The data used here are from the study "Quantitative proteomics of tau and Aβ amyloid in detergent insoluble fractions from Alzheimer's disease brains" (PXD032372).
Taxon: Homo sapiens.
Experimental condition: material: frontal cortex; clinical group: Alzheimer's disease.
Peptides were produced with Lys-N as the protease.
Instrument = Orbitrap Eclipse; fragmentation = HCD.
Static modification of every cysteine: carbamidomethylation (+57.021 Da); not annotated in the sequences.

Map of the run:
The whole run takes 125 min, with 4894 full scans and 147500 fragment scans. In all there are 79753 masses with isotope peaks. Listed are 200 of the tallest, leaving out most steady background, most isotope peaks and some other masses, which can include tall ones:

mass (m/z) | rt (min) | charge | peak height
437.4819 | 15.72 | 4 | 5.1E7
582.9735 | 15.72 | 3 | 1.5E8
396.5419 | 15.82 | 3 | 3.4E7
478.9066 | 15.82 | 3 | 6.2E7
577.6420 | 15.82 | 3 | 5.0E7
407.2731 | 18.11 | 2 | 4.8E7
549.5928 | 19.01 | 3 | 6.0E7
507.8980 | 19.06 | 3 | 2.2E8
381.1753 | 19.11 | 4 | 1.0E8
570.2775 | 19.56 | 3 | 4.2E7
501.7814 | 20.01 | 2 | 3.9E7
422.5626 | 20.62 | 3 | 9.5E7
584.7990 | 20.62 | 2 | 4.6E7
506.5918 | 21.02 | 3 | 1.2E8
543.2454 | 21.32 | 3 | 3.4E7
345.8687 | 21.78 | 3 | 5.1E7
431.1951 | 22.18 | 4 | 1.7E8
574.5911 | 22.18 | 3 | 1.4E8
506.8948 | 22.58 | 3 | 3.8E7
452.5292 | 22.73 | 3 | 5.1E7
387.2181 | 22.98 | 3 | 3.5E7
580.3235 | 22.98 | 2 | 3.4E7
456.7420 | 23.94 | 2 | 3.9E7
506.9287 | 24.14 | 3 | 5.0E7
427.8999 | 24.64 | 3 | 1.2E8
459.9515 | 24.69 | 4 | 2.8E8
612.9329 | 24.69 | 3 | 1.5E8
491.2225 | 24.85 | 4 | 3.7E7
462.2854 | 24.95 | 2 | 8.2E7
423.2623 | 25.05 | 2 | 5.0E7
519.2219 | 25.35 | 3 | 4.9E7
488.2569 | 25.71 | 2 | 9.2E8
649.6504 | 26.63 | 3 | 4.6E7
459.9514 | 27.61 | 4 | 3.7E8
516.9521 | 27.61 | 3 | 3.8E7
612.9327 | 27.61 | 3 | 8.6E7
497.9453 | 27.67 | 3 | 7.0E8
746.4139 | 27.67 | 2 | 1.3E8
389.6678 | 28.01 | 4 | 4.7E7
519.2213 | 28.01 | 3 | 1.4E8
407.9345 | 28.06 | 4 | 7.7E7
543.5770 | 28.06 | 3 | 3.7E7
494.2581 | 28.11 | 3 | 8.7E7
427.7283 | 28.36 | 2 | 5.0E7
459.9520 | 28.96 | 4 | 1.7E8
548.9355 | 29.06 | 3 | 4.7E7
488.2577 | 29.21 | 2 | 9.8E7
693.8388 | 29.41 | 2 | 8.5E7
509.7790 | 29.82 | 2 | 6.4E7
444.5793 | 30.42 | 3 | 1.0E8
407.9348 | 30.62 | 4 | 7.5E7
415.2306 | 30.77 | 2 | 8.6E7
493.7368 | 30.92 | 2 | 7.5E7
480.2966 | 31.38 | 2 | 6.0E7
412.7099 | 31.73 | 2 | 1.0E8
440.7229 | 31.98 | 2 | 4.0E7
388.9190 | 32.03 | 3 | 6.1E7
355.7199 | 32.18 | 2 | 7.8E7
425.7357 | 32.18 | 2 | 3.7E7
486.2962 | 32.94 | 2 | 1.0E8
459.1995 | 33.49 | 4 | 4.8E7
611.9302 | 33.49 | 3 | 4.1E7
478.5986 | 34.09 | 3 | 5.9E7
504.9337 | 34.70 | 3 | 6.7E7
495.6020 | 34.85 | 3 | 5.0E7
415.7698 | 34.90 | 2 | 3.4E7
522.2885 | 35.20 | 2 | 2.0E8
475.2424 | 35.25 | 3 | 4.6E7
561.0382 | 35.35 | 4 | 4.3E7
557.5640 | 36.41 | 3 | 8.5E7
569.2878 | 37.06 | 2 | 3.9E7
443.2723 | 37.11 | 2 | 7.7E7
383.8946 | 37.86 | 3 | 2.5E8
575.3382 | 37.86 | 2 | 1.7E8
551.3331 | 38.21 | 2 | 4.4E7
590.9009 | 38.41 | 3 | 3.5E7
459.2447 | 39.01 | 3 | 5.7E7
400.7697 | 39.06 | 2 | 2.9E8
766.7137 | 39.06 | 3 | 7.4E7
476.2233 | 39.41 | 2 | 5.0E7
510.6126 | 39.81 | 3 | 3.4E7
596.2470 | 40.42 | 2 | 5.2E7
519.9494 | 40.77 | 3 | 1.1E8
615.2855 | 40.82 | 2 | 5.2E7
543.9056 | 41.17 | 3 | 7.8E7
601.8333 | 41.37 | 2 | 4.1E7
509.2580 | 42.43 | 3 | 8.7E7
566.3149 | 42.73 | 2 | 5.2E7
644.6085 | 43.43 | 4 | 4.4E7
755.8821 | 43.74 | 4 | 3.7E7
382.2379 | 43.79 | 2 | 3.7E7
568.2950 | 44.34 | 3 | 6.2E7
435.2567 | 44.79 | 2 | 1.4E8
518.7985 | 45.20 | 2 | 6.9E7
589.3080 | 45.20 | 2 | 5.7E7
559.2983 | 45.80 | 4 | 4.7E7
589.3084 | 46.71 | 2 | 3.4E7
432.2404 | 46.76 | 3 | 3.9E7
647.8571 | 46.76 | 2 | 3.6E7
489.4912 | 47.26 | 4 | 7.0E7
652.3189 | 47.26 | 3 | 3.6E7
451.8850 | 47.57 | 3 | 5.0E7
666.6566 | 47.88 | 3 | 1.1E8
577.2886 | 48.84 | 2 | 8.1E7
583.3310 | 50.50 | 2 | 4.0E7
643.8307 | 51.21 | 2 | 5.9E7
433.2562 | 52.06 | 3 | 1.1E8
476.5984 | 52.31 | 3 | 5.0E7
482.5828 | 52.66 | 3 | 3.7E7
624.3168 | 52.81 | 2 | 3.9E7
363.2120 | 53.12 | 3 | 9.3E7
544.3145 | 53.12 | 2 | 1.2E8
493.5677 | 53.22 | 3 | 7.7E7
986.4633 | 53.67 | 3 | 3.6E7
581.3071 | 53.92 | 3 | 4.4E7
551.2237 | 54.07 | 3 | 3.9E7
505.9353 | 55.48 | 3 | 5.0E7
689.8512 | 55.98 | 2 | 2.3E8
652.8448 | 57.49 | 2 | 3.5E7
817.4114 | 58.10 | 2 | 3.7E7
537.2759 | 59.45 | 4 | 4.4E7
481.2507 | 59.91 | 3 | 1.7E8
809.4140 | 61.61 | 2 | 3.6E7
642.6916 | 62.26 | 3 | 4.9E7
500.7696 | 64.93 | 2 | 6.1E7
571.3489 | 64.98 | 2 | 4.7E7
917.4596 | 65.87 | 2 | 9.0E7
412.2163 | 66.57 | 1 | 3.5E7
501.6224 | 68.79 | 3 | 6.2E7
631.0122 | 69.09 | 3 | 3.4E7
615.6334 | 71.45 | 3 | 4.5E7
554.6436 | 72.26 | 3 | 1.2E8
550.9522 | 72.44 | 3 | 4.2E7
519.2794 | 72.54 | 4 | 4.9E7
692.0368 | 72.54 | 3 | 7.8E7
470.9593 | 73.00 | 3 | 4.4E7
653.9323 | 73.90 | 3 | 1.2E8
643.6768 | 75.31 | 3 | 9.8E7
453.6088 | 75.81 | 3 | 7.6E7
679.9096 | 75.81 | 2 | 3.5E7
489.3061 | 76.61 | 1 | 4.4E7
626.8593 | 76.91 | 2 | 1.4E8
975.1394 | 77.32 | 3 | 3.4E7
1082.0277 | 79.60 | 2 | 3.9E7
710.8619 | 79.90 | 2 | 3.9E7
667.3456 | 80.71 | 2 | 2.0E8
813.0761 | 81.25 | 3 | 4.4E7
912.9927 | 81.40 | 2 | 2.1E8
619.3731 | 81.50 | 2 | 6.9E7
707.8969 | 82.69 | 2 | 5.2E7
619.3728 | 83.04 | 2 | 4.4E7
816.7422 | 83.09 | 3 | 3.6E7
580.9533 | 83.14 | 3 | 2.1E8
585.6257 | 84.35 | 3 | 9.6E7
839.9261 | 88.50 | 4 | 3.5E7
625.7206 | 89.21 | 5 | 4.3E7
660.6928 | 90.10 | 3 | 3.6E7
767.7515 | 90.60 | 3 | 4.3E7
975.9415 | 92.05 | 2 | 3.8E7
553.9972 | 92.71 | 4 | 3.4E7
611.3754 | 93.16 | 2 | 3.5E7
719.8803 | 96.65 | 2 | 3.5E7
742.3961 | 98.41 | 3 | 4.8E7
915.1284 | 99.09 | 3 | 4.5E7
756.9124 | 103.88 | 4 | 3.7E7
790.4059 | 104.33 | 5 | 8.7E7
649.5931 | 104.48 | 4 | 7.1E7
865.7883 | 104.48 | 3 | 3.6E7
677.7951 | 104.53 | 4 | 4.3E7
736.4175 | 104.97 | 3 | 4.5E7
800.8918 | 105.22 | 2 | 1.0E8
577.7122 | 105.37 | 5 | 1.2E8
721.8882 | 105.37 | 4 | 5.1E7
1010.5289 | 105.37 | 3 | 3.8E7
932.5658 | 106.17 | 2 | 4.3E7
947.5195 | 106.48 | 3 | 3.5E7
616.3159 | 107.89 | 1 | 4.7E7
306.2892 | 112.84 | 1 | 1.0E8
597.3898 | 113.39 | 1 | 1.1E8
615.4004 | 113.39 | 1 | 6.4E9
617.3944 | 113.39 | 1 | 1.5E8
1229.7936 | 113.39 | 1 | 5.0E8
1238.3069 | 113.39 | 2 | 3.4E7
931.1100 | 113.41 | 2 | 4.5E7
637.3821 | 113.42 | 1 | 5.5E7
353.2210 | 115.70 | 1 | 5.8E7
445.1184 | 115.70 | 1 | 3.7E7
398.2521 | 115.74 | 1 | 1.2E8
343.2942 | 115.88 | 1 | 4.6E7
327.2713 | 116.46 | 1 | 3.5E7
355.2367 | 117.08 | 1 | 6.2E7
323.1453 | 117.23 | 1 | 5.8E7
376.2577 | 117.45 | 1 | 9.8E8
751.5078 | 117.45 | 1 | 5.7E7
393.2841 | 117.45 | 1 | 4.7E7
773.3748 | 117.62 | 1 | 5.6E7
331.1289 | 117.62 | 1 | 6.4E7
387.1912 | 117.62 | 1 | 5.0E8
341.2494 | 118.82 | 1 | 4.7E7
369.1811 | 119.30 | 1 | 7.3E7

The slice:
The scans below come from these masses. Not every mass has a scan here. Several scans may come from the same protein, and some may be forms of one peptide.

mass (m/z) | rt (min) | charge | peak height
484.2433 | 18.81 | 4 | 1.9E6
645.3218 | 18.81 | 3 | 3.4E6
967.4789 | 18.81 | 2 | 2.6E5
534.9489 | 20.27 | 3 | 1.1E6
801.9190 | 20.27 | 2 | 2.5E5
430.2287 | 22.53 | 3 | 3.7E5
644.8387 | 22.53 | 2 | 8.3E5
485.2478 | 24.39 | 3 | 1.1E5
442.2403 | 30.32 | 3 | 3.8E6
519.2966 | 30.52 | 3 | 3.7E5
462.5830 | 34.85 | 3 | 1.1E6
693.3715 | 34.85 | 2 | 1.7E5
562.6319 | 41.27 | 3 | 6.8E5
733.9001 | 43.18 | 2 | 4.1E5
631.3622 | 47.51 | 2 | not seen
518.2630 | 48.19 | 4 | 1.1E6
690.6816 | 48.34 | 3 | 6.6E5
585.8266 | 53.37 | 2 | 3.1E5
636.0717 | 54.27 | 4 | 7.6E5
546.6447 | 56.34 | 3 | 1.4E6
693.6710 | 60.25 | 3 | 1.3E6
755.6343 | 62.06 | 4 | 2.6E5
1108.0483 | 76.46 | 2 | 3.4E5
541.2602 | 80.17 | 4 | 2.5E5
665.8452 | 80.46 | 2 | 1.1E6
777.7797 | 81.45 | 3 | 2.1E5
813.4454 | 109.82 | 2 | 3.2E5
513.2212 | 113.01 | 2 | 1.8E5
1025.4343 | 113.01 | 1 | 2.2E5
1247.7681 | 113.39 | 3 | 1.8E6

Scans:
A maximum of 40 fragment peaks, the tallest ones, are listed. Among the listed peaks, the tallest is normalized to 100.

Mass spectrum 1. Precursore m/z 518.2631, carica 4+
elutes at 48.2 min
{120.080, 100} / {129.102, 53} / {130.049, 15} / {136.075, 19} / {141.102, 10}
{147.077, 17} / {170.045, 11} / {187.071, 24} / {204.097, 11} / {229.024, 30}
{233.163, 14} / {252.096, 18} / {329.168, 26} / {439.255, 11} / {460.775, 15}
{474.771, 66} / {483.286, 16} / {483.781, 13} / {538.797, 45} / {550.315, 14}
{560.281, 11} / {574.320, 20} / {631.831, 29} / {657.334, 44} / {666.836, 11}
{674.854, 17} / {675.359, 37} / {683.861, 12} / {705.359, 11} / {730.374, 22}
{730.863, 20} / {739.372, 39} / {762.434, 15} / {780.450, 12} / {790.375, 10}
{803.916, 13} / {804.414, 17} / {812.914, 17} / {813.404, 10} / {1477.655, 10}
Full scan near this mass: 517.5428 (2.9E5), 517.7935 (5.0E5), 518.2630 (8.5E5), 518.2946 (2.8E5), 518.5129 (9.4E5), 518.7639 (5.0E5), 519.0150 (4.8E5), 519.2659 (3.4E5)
Peptide call: KTHRGLSPAQADSQFLENA (prob. 99%)
From: Band 4.1-like protein 2 (EPB41L2, O43491)
Peak labels: 120.080 immonium F | 474.771 b9++ | 538.797 b10++ | 739.372 b14++ | 675.359 b13++ | 631.831 b12++ | 187.071 y2-NH3 | 730.374 b14-H2O++ | 574.320 b11++ | 730.863 b14-NH3++ | 804.414 b15-NH3++ | 812.914 b15++ | 762.434 b7-H2O | 803.916 b15-H2O++ | 780.450 b7 | 666.836 b13-NH3++ | 204.097 y2 | 439.255 b8++ | 790.375 y7-H2O

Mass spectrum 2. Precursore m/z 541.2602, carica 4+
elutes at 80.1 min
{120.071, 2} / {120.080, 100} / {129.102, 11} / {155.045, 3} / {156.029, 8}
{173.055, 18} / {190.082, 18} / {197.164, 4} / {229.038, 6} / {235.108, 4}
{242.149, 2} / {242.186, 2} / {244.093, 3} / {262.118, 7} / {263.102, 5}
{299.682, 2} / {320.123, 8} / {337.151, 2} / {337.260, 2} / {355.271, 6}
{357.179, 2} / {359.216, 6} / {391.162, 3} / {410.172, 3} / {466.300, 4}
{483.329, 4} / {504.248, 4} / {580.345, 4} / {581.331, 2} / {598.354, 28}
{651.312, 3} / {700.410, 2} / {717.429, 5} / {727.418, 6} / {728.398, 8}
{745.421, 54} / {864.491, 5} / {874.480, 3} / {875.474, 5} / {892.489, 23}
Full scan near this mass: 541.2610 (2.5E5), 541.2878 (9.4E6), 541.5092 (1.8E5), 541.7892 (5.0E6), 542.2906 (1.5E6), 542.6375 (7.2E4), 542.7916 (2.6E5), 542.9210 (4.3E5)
Peptide call: unidentified
Some peaks fit a peptide that may have been co-isolated: KLLQDFFNG (2+, m/z 541.29): 190.082 y2 | 242.186 b2 | 337.151 y3 | 355.271 b3 | 483.329 b4 | 598.354 b5 | 745.421 b6 | 892.489 b7

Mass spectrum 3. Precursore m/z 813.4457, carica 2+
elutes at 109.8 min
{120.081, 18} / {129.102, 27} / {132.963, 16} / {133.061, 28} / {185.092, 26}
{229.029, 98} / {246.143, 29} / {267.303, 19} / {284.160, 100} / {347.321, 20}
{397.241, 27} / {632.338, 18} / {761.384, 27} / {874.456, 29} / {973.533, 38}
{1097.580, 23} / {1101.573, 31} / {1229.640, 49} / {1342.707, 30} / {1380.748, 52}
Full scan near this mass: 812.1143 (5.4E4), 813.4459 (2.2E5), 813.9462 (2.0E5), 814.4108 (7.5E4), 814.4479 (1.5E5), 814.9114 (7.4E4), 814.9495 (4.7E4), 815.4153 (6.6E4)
Peptide call: (+42.01)-AAVLQQVLERTELN (prob. 99%)
From: Nucleoprotein TPR (TPR, P12270)
Peak labels: 284.160 b3 | 1380.748 b12 | 1229.640 y10 | 973.533 y8 | 1101.573 y9 | 1342.707 y11 | 246.143 y2 | 874.456 y7 | 133.061 y1 | 397.241 b4 | 761.384 y6 | 185.092 b2 | 632.338 y5

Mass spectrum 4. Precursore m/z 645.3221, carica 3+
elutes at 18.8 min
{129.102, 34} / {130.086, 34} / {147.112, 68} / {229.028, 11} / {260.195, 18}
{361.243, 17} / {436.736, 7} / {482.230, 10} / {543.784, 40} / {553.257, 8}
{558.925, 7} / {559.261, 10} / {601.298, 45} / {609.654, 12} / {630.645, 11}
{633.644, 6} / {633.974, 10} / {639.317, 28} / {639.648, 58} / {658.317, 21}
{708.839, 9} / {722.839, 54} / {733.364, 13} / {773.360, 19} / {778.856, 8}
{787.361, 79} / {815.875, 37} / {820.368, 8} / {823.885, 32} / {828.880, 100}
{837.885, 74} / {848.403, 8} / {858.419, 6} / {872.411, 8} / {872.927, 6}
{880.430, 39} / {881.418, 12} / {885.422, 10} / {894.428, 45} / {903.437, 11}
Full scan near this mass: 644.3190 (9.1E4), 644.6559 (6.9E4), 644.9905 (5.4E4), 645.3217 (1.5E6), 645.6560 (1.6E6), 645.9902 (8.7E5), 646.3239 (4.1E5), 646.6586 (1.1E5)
Peptide call: KRGETSGRVDDNEETIK (prob. 99%)
From: Adenylate kinase isoenzyme 1 (AK1, P00568)
Peak labels: 828.880 b15-H2O++ | 787.361 b14++ | 837.885 b15++ | 147.112 y1 | 639.648 precursor-NH3+++ | 722.839 b13++ | 601.298 b11++ | 894.428 b16++ | 543.784 b10++ | 129.102 y1-H2O | 130.086 y1-NH3 | 639.317 precursor-H2O+++ | 658.317 b12++ | 260.195 y2 | 361.243 y3 | 733.364 y6 | 903.437 y16++ | 885.422 b16-H2O++ | 848.403 y7 | 778.856 b14-NH3++ | 436.736 b8++

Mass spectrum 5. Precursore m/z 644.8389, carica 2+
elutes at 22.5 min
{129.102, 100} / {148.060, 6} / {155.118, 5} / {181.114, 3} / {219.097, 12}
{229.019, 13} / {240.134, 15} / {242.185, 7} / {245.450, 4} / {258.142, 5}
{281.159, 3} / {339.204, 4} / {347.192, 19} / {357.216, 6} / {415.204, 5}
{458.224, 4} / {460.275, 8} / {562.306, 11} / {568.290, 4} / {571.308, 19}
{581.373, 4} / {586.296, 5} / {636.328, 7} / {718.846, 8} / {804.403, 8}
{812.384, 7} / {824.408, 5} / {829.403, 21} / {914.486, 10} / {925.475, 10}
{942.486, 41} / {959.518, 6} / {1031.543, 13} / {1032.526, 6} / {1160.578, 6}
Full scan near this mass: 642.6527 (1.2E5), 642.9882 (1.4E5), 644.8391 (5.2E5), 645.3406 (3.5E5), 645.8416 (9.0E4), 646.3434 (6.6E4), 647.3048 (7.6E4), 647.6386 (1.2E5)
Peptide call: KEVQTNELKAE (prob. 99%)
From: Band 4.1-like protein 2 (EPB41L2, O43491)
Peak labels: 942.486 b8 | 829.403 b7 | 347.192 y3 | 571.308 b10++ | 240.134 b2-H2O | 1031.543 y9 | 219.097 y2 | 562.306 b10-H2O++ | 914.486 a8 | 804.403 y7 | 460.275 y4 | 242.185 internal LK | 636.328 precursor-NH3++ | 812.384 b7-NH3 | 1160.578 y10 | 148.060 y1 | 357.216 b3 | 415.204 b7++ | 258.142 b2 | 339.204 b3-H2O | 458.224 y8-NH3++

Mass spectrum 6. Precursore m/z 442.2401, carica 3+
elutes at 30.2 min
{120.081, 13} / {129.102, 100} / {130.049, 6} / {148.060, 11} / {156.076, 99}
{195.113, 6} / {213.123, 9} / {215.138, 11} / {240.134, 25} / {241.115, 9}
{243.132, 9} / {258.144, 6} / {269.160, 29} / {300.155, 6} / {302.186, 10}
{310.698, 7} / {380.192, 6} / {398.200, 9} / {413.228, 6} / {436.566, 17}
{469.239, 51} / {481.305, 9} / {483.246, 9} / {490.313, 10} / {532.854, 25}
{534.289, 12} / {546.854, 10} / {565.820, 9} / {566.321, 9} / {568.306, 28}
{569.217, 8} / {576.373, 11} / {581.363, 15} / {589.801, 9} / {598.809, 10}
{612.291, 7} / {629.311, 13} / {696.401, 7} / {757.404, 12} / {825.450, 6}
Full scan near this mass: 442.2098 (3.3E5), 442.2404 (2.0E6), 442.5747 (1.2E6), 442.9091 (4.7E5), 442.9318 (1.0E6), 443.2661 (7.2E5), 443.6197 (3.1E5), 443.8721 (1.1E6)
Peptide call: KELEEKVAELH (prob. 99%)
From: Band 4.1-like protein 2 (EPB41L2, O43491)
Peak labels: 156.076 y1 | 469.239 y4 | 269.160 y2 | 568.306 y5 | 240.134 b2-H2O | 436.566 precursor-NH3+++ | 629.311 b5 | 534.289 y9++ | 757.404 b6 | 215.138 internal EL-CO | 598.809 y10++ | 589.801 y10-H2O++ | 398.200 y3 | 243.132 internal EL | 241.115 b2-NH3 | 483.246 b4-NH3 | 696.401 y6 | 612.291 b5-NH3 | 258.144 b2 | 413.228 y7++ | 300.155 internal VAE | 825.450 y7 | 380.192 y3-H2O

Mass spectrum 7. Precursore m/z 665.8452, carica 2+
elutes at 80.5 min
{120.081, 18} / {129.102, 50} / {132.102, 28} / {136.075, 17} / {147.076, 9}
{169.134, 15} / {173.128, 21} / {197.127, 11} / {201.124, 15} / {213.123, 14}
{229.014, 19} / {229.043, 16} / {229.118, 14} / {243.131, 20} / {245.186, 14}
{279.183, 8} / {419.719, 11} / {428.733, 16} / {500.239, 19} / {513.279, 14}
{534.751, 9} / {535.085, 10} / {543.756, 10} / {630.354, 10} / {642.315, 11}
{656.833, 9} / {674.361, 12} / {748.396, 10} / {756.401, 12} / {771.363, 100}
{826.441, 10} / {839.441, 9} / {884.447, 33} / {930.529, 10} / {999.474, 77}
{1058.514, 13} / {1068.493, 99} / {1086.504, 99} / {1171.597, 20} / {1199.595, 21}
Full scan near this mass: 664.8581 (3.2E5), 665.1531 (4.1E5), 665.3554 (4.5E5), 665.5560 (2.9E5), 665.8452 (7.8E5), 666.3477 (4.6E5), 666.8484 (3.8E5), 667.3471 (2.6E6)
Peptide call: AIRGDEELDSLI (prob. 99%)
From: Histone H2A.Z (H2AZ1, P0C0S5) (or a close relative)
Peak labels: 771.363 b7 | 1086.504 b10 | 1068.493 b10-H2O | 999.474 b9 | 884.447 b8 | 132.102 y1 | 1199.595 b11 | 173.128 internal SL-CO | 1171.597 a11 | 500.239 b9++ | 201.124 internal SL | 229.118 internal LD | 513.279 b5 | 245.186 y2 | 1058.514 a10 | 642.315 b6 | 543.756 b10++ | 534.751 b10-H2O++

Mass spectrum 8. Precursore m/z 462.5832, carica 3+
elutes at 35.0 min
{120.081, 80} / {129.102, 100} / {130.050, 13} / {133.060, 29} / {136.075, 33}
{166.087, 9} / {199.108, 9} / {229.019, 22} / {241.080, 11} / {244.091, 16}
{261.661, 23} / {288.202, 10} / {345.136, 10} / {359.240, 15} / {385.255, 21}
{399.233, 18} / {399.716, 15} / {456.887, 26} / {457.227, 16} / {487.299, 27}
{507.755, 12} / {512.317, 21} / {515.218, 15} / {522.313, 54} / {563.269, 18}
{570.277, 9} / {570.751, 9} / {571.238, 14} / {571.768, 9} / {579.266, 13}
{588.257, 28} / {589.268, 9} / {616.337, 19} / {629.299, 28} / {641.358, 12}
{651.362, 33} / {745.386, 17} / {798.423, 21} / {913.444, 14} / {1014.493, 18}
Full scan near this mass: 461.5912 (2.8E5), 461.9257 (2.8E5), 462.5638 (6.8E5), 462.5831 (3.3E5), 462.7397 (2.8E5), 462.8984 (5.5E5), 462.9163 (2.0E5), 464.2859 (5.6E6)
Peptide call: KQAALEEEQARL (prob. 99%)
From: Phosphatidylinositol-binding clathrin assembly protein (PICALM, Q13492)
Peak labels: 120.081 b2-H2O++ | 487.299 y4 | 512.317 b5 | 616.337 y5 | 399.233 b4 | 745.386 y6 | 359.240 y3 | 641.358 b6 | 288.202 y2
Further peaks fit a co-eluting peptide: KDQTDFEHRIP (3+, m/z 462.56): 385.255 y3 | 522.313 y4 | 588.257 b5 | 798.423 y6 | 913.444 y7 | 1014.493 y8

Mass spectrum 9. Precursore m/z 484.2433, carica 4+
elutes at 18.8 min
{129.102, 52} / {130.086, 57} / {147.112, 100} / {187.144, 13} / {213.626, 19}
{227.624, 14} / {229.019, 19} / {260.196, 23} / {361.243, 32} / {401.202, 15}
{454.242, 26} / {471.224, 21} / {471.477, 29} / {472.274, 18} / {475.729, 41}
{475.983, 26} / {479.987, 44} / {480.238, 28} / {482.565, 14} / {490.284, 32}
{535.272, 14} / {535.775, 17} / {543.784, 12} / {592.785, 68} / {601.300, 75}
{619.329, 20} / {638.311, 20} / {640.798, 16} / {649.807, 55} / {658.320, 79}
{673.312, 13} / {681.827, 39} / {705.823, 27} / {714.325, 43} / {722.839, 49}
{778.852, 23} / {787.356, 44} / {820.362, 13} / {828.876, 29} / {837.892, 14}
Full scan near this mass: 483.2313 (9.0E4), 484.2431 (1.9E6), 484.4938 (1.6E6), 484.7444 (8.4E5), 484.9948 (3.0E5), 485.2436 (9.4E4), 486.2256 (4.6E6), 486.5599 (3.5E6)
Same neutral mass as scan 4, in a different charge state and at about the same time. Recurring here: scan 4's b11++, b12++, b13++, b14++, b15++, y1, y2 and y3.
Peptide call: KRGETSGRVDDNEETIK (prob. 99%)
From: Adenylate kinase isoenzyme 1 (AK1, P00568)
Peak labels: 147.112 y1 | 658.320 b12++ | 601.300 b11++ | 592.785 b11-NH3++ | 130.086 y1-NH3 | 649.807 b12-NH3++ | 129.102 y1-H2O | 722.839 b13++ | 787.356 b14++ | 479.987 precursor-NH3++++ | 714.325 b13-NH3++ | 681.827 y12++ | 490.284 y4 | 361.243 y3 | 828.876 b15-H2O++ | 480.238 precursor-NH3++++ isotope | 454.242 b4-NH3 | 260.196 y2 | 778.852 b14-NH3++ | 619.329 y5 | 638.311 y11++ | 472.274 y4-H2O | 535.775 b10-NH3++ isotope | 401.202 b11+++ | 837.892 b15++ | 227.624 b4-NH3++ | 535.272 b10-NH3++ | 673.312 y12-NH3++ | 543.784 b10++

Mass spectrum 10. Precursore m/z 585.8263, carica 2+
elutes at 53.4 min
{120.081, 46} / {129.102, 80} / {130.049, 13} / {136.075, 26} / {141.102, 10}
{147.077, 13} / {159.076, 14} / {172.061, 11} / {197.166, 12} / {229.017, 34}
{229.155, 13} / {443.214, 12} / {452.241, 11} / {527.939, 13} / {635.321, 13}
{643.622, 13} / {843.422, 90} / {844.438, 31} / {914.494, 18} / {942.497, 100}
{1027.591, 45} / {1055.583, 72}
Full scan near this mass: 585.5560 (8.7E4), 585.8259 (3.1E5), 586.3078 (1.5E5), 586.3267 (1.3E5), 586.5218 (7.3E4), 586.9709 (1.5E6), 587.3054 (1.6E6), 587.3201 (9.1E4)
Peptide call: KQGNLSSQVPL (prob. 90%); SAGATRAVEVLP (prob. 10%)
Another sequence also explains some of the peaks.
From: DNA-dependent protein kinase catalytic subunit (PRKDC, P78527)
Peak labels (first sequence): 942.497 b9 | 843.422 b8 | 914.494 y9 | 229.155 y2

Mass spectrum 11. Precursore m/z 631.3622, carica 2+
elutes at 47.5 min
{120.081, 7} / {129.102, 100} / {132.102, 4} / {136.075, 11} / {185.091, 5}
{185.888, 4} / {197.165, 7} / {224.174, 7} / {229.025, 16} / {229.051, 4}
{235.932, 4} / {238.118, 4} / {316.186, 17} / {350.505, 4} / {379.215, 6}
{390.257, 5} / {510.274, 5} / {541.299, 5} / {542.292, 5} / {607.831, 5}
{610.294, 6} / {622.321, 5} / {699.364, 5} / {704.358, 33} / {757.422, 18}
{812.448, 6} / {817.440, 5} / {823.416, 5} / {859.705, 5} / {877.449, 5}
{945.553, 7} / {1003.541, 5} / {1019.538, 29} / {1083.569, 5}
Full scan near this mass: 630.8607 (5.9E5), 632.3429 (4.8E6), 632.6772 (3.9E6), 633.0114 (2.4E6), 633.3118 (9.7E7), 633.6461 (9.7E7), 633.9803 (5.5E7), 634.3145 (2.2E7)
Peptide call: unassigned

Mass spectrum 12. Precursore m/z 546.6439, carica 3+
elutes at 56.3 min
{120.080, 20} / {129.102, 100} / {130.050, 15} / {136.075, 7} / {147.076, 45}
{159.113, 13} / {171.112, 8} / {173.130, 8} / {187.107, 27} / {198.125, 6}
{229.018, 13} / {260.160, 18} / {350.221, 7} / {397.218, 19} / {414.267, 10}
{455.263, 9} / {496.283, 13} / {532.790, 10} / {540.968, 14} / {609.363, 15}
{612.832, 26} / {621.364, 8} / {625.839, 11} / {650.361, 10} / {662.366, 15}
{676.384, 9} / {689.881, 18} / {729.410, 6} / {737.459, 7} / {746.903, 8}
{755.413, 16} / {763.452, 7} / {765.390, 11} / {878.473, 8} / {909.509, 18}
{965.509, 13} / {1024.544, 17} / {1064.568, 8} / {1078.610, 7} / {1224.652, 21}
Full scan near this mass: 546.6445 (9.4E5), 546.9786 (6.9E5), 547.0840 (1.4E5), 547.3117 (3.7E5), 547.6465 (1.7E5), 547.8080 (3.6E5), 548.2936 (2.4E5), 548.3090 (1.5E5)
Peptide call: KSVVSLDGDKLVHIQ (prob. 99%)
From: Fatty acid-binding protein, brain (FABP7, O15540)
Peak labels: 147.076 y1 | 187.107 internal SV | 612.832 y11++ | 1224.652 y11 | 397.218 y3 | 909.509 y8 | 260.160 y2 | 689.881 b13++ | 1024.544 y9 | 755.413 y14++ | 662.366 y12++ | 609.363 y5 | 130.050 y1-NH3 | 540.968 precursor-NH3+++ | 159.113 internal SV-CO | 496.283 y4 | 414.267 b4 | 455.263 y8++ | 621.364 b12++ | 746.903 y14-NH3++ | 737.459 y6 | 198.125 b2-H2O | 729.410 b7

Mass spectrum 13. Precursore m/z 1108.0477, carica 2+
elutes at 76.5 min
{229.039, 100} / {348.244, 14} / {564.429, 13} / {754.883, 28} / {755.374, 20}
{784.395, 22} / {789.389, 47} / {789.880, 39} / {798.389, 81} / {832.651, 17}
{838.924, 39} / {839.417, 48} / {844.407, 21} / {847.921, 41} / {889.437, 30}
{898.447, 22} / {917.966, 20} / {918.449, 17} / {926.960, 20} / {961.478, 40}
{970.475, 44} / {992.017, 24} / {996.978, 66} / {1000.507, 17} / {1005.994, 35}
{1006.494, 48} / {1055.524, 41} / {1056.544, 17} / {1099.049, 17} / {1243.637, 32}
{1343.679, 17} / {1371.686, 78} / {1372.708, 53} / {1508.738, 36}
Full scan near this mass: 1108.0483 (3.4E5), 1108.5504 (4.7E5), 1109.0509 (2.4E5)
Peptide call: (+42.01)-SGQSLTDRITAAQHSVTGSAVS (prob. 99%)
From: Phosphatidylinositol-binding clathrin assembly protein (PICALM, Q13492)
Peak labels: 798.389 b15++ | 1371.686 b13 | 996.978 b20-H2O++ | 839.417 b16-NH3++ | 1006.494 y20-NH3++ | 789.389 b15-H2O++ | 970.475 b19++ | 1055.524 b21++ | 847.921 b16++ | 961.478 b19-H2O++ | 789.880 b15-NH3++ | 838.924 b16-H2O++ | 1508.738 b14 | 1005.994 b20++ | 1243.637 b12 | 889.437 b17-H2O++ | 754.883 b14++ | 898.447 b17++ | 844.407 y9 | 917.966 b18-H2O++ | 926.960 b18++ | 918.449 b18-NH3++ | 1000.507 b9 | 1099.049 precursor-H2O++

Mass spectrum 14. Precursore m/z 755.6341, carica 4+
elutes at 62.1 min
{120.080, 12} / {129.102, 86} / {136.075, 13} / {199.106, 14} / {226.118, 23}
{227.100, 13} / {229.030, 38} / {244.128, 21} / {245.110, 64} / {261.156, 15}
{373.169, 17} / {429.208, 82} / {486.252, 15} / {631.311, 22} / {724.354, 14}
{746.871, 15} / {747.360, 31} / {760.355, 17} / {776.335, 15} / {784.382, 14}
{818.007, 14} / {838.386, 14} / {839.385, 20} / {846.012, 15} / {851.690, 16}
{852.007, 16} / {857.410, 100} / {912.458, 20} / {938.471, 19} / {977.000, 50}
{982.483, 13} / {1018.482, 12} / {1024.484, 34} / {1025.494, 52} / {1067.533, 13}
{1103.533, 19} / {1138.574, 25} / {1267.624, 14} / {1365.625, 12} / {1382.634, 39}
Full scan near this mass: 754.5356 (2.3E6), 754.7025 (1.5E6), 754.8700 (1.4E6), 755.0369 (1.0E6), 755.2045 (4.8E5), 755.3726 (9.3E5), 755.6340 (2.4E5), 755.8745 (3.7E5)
Peptide call: KEPTQAVVEEQVLDKEEPLPEEQRQA (prob. 60%)
From: Band 4.1-like protein 2 (EPB41L2, O43491), if the peptide is right
Peak labels: 857.410 y7 | 429.208 y7++ | 977.000 b17++ | 631.311 y5 | 912.458 b16++ | 839.385 y7-H2O | 760.355 y6 | 1067.533 y9
Further peaks fit a co-eluting peptide: KDEISVDSLDFNK (2+, m/z 755.37): 244.128 b2 | 261.156 y2 | 373.169 b3 | 486.252 b4 | 838.386 y7 | 1024.484 y9

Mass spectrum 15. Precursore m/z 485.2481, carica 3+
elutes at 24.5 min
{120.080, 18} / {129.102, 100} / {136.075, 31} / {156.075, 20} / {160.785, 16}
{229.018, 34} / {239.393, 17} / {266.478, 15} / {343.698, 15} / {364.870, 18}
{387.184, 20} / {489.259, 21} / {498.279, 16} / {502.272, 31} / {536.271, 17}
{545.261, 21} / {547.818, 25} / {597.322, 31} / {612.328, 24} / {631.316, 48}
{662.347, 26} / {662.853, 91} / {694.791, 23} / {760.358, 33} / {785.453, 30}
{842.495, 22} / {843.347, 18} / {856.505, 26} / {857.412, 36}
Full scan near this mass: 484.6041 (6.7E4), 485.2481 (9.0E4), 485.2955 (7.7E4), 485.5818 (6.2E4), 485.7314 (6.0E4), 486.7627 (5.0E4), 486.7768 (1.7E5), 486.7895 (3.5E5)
Peptide call: KEEPLPEEQRQA (prob. 90%)
From: Band 4.1-like protein 2 (EPB41L2, O43491)
Peak labels: 631.316 y5 | 857.412 y7 | 760.358 y6 | 597.322 b5 | 502.272 y4 | 387.184 b3

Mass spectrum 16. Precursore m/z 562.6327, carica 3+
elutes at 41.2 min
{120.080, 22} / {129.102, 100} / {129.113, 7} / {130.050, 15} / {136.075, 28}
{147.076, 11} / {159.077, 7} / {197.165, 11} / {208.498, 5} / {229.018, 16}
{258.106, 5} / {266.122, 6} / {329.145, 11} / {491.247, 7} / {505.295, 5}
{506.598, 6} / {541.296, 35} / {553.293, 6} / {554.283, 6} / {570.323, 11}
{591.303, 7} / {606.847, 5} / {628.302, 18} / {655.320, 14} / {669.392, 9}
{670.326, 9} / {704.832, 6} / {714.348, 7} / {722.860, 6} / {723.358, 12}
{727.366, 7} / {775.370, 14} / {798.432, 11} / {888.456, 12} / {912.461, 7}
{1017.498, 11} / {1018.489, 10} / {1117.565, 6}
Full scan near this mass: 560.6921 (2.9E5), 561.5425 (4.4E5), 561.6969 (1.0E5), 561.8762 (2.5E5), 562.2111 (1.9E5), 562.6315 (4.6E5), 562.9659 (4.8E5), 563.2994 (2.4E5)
Peptide call: KIAEQVEIFHQEKS (prob. 99%)
From: Catenin alpha-2 (CTNNA2, P26232)
Peak labels: 120.080 immonium F | 628.302 y5 | 775.370 y6 | 888.456 y7 | 570.323 b5 | 798.432 b7 | 329.145 internal AEQ | 1017.498 y8 | 669.392 b6 | 714.348 y12-NH3++ | 491.247 y4 | 553.293 b5-NH3 | 722.860 y12++

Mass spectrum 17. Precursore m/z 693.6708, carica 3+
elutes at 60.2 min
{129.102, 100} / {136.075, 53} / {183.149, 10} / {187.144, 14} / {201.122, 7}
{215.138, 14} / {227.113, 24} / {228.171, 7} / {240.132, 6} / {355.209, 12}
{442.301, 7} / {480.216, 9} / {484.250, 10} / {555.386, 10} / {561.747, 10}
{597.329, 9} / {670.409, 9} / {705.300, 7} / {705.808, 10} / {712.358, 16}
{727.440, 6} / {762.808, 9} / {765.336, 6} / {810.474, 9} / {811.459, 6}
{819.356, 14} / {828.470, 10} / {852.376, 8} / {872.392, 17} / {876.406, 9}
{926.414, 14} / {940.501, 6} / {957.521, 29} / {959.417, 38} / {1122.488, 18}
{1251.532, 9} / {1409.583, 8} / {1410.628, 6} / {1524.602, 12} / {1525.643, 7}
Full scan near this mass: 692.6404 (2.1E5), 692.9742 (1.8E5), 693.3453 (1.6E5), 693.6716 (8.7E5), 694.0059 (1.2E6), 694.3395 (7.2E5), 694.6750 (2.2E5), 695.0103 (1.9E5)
Peptide call: KVTLLDGTEYSCDLEKHA (prob. 99%)
From: Band 4.1-like protein 2 (EPB41L2, O43491)
Peak labels: 136.075 immonium Y | 959.417 y8 | 957.521 b9 | 227.113 y2 | 1122.488 y9 | 872.392 y7 | 712.358 y6 | 926.414 y16++ | 187.144 internal TL-CO | 215.138 internal TL | 819.356 y14++ | 355.209 y3 | 1524.602 y13 | 555.386 b5 | 561.747 y9++ | 705.808 y12++ isotope | 828.470 b8 | 484.250 y4 | 810.474 b8-H2O | 480.216 y8++ | 670.409 b6 | 762.808 y13++ | 1251.532 y10 | 597.329 y5 | 1409.583 y12 | 705.300 y12++ | 201.122 internal VT | 442.301 b4 | 228.171 b2 | 940.501 b9-NH3 | 727.440 b7 | 811.459 b8-NH3

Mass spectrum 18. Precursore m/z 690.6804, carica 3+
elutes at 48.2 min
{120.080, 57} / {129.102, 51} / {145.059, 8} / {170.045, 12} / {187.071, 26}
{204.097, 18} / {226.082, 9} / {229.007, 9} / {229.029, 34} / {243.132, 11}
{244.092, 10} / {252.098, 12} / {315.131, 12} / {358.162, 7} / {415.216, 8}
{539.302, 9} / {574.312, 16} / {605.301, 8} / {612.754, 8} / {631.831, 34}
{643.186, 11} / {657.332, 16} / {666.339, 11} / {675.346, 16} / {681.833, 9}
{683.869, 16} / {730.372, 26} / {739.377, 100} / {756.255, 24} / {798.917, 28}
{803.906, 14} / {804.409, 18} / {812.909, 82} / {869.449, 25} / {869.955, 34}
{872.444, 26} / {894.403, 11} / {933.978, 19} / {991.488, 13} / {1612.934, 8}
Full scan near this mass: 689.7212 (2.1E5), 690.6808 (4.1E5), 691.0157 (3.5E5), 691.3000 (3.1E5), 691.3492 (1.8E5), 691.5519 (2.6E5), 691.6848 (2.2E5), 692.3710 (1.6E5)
The same neutral mass as scan 1, in a different charge state and at about the same time. The peaks in common include scan 1's b11++, b12++, b13++, b14++, b15++ and y2.
Peptide call: KTHRGLSPAQADSQFLENA (prob. 90%)
From: Band 4.1-like protein 2 (EPB41L2, O43491)
Peak labels: 739.377 b14++ | 812.909 b15++ | 120.080 immonium F | 631.831 b12++ | 869.955 b16++ isotope | 730.372 b14-H2O++ | 187.071 y2-NH3 | 869.449 b16++ | 933.978 b17++ | 804.409 b15-H2O++ isotope | 204.097 y2 | 675.346 b13++ | 574.312 b11++ | 803.906 b15-H2O++ | 315.131 y3-H2O | 243.132 internal LE | 666.339 b13-H2O++ | 244.092 internal EN | 226.082 internal EN-H2O

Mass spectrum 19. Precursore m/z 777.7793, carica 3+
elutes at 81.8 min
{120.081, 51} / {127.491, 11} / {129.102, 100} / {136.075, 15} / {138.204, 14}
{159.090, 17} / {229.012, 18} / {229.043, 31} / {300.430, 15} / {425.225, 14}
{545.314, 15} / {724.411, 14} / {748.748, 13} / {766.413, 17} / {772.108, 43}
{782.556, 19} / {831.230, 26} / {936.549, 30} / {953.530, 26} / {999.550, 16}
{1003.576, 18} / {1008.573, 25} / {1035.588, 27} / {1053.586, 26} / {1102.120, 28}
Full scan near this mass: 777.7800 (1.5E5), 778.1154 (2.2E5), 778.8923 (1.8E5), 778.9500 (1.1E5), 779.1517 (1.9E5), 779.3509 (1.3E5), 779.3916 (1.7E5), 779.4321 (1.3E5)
Peptide call: KPTVIISQEGDKVVIRTLSTF (prob. 90%)
From: Fatty acid-binding protein, brain (FABP7, O15540)
Peak labels: 120.081 immonium F | 772.108 precursor-NH3+++ | 936.549 y8 | 1102.120 y20++ | 1035.588 b10-H2O | 953.530 y17++ | 1053.586 b10 | 724.411 y6

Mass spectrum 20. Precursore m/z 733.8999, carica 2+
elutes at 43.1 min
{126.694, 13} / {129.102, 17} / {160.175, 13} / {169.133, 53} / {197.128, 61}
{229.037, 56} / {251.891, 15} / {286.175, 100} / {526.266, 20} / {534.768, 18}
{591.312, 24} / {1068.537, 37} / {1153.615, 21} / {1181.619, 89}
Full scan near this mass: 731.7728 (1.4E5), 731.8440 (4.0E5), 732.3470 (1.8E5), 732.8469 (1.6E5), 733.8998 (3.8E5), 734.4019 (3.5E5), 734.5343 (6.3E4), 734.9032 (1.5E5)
Peptide call: KPTVASQNQNLPVA (prob. 60%)
From: Phosphatidylinositol-binding clathrin assembly protein (PICALM, Q13492), if the peptide is right
Peak labels: 286.175 y3 | 1181.619 b11 | 197.128 internal PV | 169.133 internal PV-CO | 1068.537 b10 | 591.312 b11++ | 526.266 b10-NH3++ | 534.768 b10++

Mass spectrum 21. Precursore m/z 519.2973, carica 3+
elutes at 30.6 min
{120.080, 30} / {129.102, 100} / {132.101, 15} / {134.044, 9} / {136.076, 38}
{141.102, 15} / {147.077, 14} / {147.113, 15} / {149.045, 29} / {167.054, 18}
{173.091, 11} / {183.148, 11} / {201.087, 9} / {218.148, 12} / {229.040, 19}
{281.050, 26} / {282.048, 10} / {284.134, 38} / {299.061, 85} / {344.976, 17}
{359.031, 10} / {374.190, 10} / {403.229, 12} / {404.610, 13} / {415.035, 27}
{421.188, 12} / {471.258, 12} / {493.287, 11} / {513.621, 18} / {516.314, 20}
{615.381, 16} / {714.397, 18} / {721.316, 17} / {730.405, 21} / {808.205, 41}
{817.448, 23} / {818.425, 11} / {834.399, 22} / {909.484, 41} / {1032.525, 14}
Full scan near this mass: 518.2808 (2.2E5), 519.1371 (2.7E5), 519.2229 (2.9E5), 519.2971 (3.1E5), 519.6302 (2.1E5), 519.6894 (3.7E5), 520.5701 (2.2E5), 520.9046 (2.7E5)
Peptide call: KGPLKNTSDVINAAK (prob. 99%)
From: Catenin alpha-2 (CTNNA2, P26232)
Peak labels: 129.102 y1-H2O | 817.448 y8 | 730.405 y7 | 516.314 y5 | 513.621 precursor-NH3+++ | 714.397 y14++ | 615.381 y6 | 147.113 y1 | 1032.525 y10 | 403.229 y4 | 218.148 y2 | 471.258 b9++

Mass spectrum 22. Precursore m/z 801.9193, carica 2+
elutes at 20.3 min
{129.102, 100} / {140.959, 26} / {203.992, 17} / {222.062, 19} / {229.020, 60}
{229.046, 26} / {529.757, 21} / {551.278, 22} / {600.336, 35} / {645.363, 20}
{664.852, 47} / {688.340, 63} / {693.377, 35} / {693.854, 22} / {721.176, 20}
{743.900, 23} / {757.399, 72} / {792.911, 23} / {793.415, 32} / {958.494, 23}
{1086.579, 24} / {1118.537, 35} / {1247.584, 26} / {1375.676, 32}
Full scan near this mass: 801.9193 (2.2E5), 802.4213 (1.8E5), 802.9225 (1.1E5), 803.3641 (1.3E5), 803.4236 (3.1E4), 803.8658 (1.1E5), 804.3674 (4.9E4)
Peptide call: KVKETQEDKLEGGAA (prob. 99%)
From: Band 4.1-like protein 2 (EPB41L2, O43491)
Peak labels: 757.399 b14++ | 688.340 y13++ | 664.852 b11++ | 600.336 b10++ | 693.377 b12++ | 1118.537 y11 | 793.415 precursor-NH3++ | 1375.676 y13 | 1247.584 y12 | 1086.579 b9 | 958.494 b8 | 792.911 precursor-H2O++ | 645.363 y7

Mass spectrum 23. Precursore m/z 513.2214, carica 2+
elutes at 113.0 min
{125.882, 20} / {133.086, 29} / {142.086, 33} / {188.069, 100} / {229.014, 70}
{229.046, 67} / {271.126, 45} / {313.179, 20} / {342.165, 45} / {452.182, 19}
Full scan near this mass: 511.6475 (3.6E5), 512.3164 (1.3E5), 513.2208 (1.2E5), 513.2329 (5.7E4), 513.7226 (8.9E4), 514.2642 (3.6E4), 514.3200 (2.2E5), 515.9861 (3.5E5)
Peptide call: (+42.01)-VEAFCATW (prob. 90%)
From: Fatty acid-binding protein, brain (FABP7, O15540)
Peak labels: 342.165 b3 | 271.126 b2 | 142.086 b1

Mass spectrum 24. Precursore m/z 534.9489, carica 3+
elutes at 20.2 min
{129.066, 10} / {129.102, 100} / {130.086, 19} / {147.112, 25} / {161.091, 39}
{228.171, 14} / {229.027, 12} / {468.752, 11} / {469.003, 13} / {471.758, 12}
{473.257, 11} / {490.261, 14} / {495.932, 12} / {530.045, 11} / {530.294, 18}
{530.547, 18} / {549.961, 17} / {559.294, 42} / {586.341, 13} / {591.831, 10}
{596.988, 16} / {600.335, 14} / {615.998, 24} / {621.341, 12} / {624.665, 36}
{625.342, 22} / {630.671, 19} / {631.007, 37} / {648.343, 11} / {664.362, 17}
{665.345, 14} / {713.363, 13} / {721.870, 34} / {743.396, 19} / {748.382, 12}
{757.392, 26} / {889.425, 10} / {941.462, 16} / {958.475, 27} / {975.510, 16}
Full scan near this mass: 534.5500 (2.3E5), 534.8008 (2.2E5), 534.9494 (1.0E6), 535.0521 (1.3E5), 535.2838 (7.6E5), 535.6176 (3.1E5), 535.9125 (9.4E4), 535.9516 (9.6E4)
Same neutral mass as scan 22, in a different charge state and at about the same time. Recurring here: scan 22's b8, b10++ and b14++.
Peptide call: KVKETQEDKLEGGAA (prob. 90%)
From: Band 4.1-like protein 2 (EPB41L2, O43491)
Peak labels: 161.091 y2 | 721.870 b13++ | 958.475 b8 | 757.392 b14++ | 941.462 b8-NH3 | 228.171 b2 | 600.335 b10++ | 586.341 b5 | 713.363 b13-NH3++ | 748.382 b14-H2O++ | 591.831 b10-NH3++ | 889.425 y9

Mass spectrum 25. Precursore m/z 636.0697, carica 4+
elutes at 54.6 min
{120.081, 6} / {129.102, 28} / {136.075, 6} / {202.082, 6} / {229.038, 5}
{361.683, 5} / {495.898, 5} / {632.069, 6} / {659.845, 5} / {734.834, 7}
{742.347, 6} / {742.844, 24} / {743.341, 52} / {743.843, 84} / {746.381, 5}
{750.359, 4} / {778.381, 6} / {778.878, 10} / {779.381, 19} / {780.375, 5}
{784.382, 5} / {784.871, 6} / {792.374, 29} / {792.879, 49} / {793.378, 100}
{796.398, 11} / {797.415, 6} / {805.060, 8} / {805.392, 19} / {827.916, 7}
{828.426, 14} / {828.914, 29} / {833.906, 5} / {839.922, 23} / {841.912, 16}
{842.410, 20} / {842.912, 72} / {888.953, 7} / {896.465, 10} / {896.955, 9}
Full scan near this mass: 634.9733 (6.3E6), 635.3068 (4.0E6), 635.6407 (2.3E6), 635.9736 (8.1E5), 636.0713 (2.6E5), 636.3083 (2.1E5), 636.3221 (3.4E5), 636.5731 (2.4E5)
Peptide call: KYGYTHLSTGDLLRSEVSSGSARG (prob. 60%)
From: Adenylate kinase isoenzyme 1 (AK1, P00568), if the peptide is right
Peak labels: 839.922 y17++ | 805.392 y23+++ isotope | 796.398 y16++ | 896.465 y18++ | 805.060 y23+++ | 136.075 immonium Y | 659.845 y13++ | 750.359 b6

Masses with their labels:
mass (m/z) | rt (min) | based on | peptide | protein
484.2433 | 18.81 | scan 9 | KRGETSGRVDDNEETIK | AK1
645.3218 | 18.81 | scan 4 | KRGETSGRVDDNEETIK | AK1
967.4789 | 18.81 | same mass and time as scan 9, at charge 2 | KRGETSGRVDDNEETIK | AK1
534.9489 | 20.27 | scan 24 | KVKETQEDKLEGGAA | EPB41L2
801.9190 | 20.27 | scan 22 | KVKETQEDKLEGGAA | EPB41L2
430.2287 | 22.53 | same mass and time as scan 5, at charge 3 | KEVQTNELKAE | EPB41L2
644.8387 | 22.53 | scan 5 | KEVQTNELKAE | EPB41L2
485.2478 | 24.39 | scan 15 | KEEPLPEEQRQA | EPB41L2
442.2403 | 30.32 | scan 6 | KELEEKVAELH | EPB41L2
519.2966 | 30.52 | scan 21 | KGPLKNTSDVINAAK | CTNNA2
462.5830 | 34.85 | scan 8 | KQAALEEEQARL | PICALM
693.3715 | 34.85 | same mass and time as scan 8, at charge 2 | KQAALEEEQARL | PICALM
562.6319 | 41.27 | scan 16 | KIAEQVEIFHQEKS | CTNNA2
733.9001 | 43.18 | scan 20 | KPTVASQNQNLPVA (uncertain) | PICALM, if the peptide is right
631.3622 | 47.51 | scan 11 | unknown | -
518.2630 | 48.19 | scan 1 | KTHRGLSPAQADSQFLENA | EPB41L2
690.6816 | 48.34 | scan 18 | KTHRGLSPAQADSQFLENA | EPB41L2
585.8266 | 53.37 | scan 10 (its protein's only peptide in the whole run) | KQGNLSSQVPL | PRKDC (rests on one peptide)
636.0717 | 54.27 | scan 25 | KYGYTHLSTGDLLRSEVSSGSARG (uncertain) | AK1, if the peptide is right
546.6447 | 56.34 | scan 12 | KSVVSLDGDKLVHIQ | FABP7
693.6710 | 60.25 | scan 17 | KVTLLDGTEYSCDLEKHA | EPB41L2
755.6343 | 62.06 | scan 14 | KEPTQAVVEEQVLDKEEPLPEEQRQA (uncertain) | EPB41L2, if the peptide is right
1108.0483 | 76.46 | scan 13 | (+42.01)-SGQSLTDRITAAQHSVTGSAVS | PICALM
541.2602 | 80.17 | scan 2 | unknown | -
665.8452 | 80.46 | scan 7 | AIRGDEELDSLI | H2AZ1 (or a close relative)
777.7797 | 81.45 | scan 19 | KPTVIISQEGDKVVIRTLSTF | FABP7
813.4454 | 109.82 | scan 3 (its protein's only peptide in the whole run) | (+42.01)-AAVLQQVLERTELN | TPR (rests on one peptide)
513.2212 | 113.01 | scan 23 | (+42.01)-VEAFCATW | FABP7
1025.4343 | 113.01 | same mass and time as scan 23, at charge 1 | (+42.01)-VEAFCATW | FABP7
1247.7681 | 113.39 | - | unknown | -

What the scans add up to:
- Scans 1, 5, 6, 15, 17, 18, 22 and 24: 6 peptides of Band 4.1-like protein 2 (EPB41L2, O43491). These scans cover residues 114-125, 176-190, 195-205, 221-238 and 369-398 of its 1005 residues. Scan 14 may belong here too.
- Scans 8 and 13: 2 peptides of Phosphatidylinositol-binding clathrin assembly protein (PICALM, Q13492). These scans cover residues 2-23 and 324-335 of its 652 residues. Scan 20 may belong here too.
- Scans 12, 19 and 23: 3 peptides of Fatty acid-binding protein, brain (FABP7, O15540). These scans cover residues 2-9, 38-58 and 82-96 of its 132 residues.
- Scans 16 and 21: 2 peptides of Catenin alpha-2 (CTNNA2, P26232). These scans cover residues 682-695 and 732-746 of its 953 residues.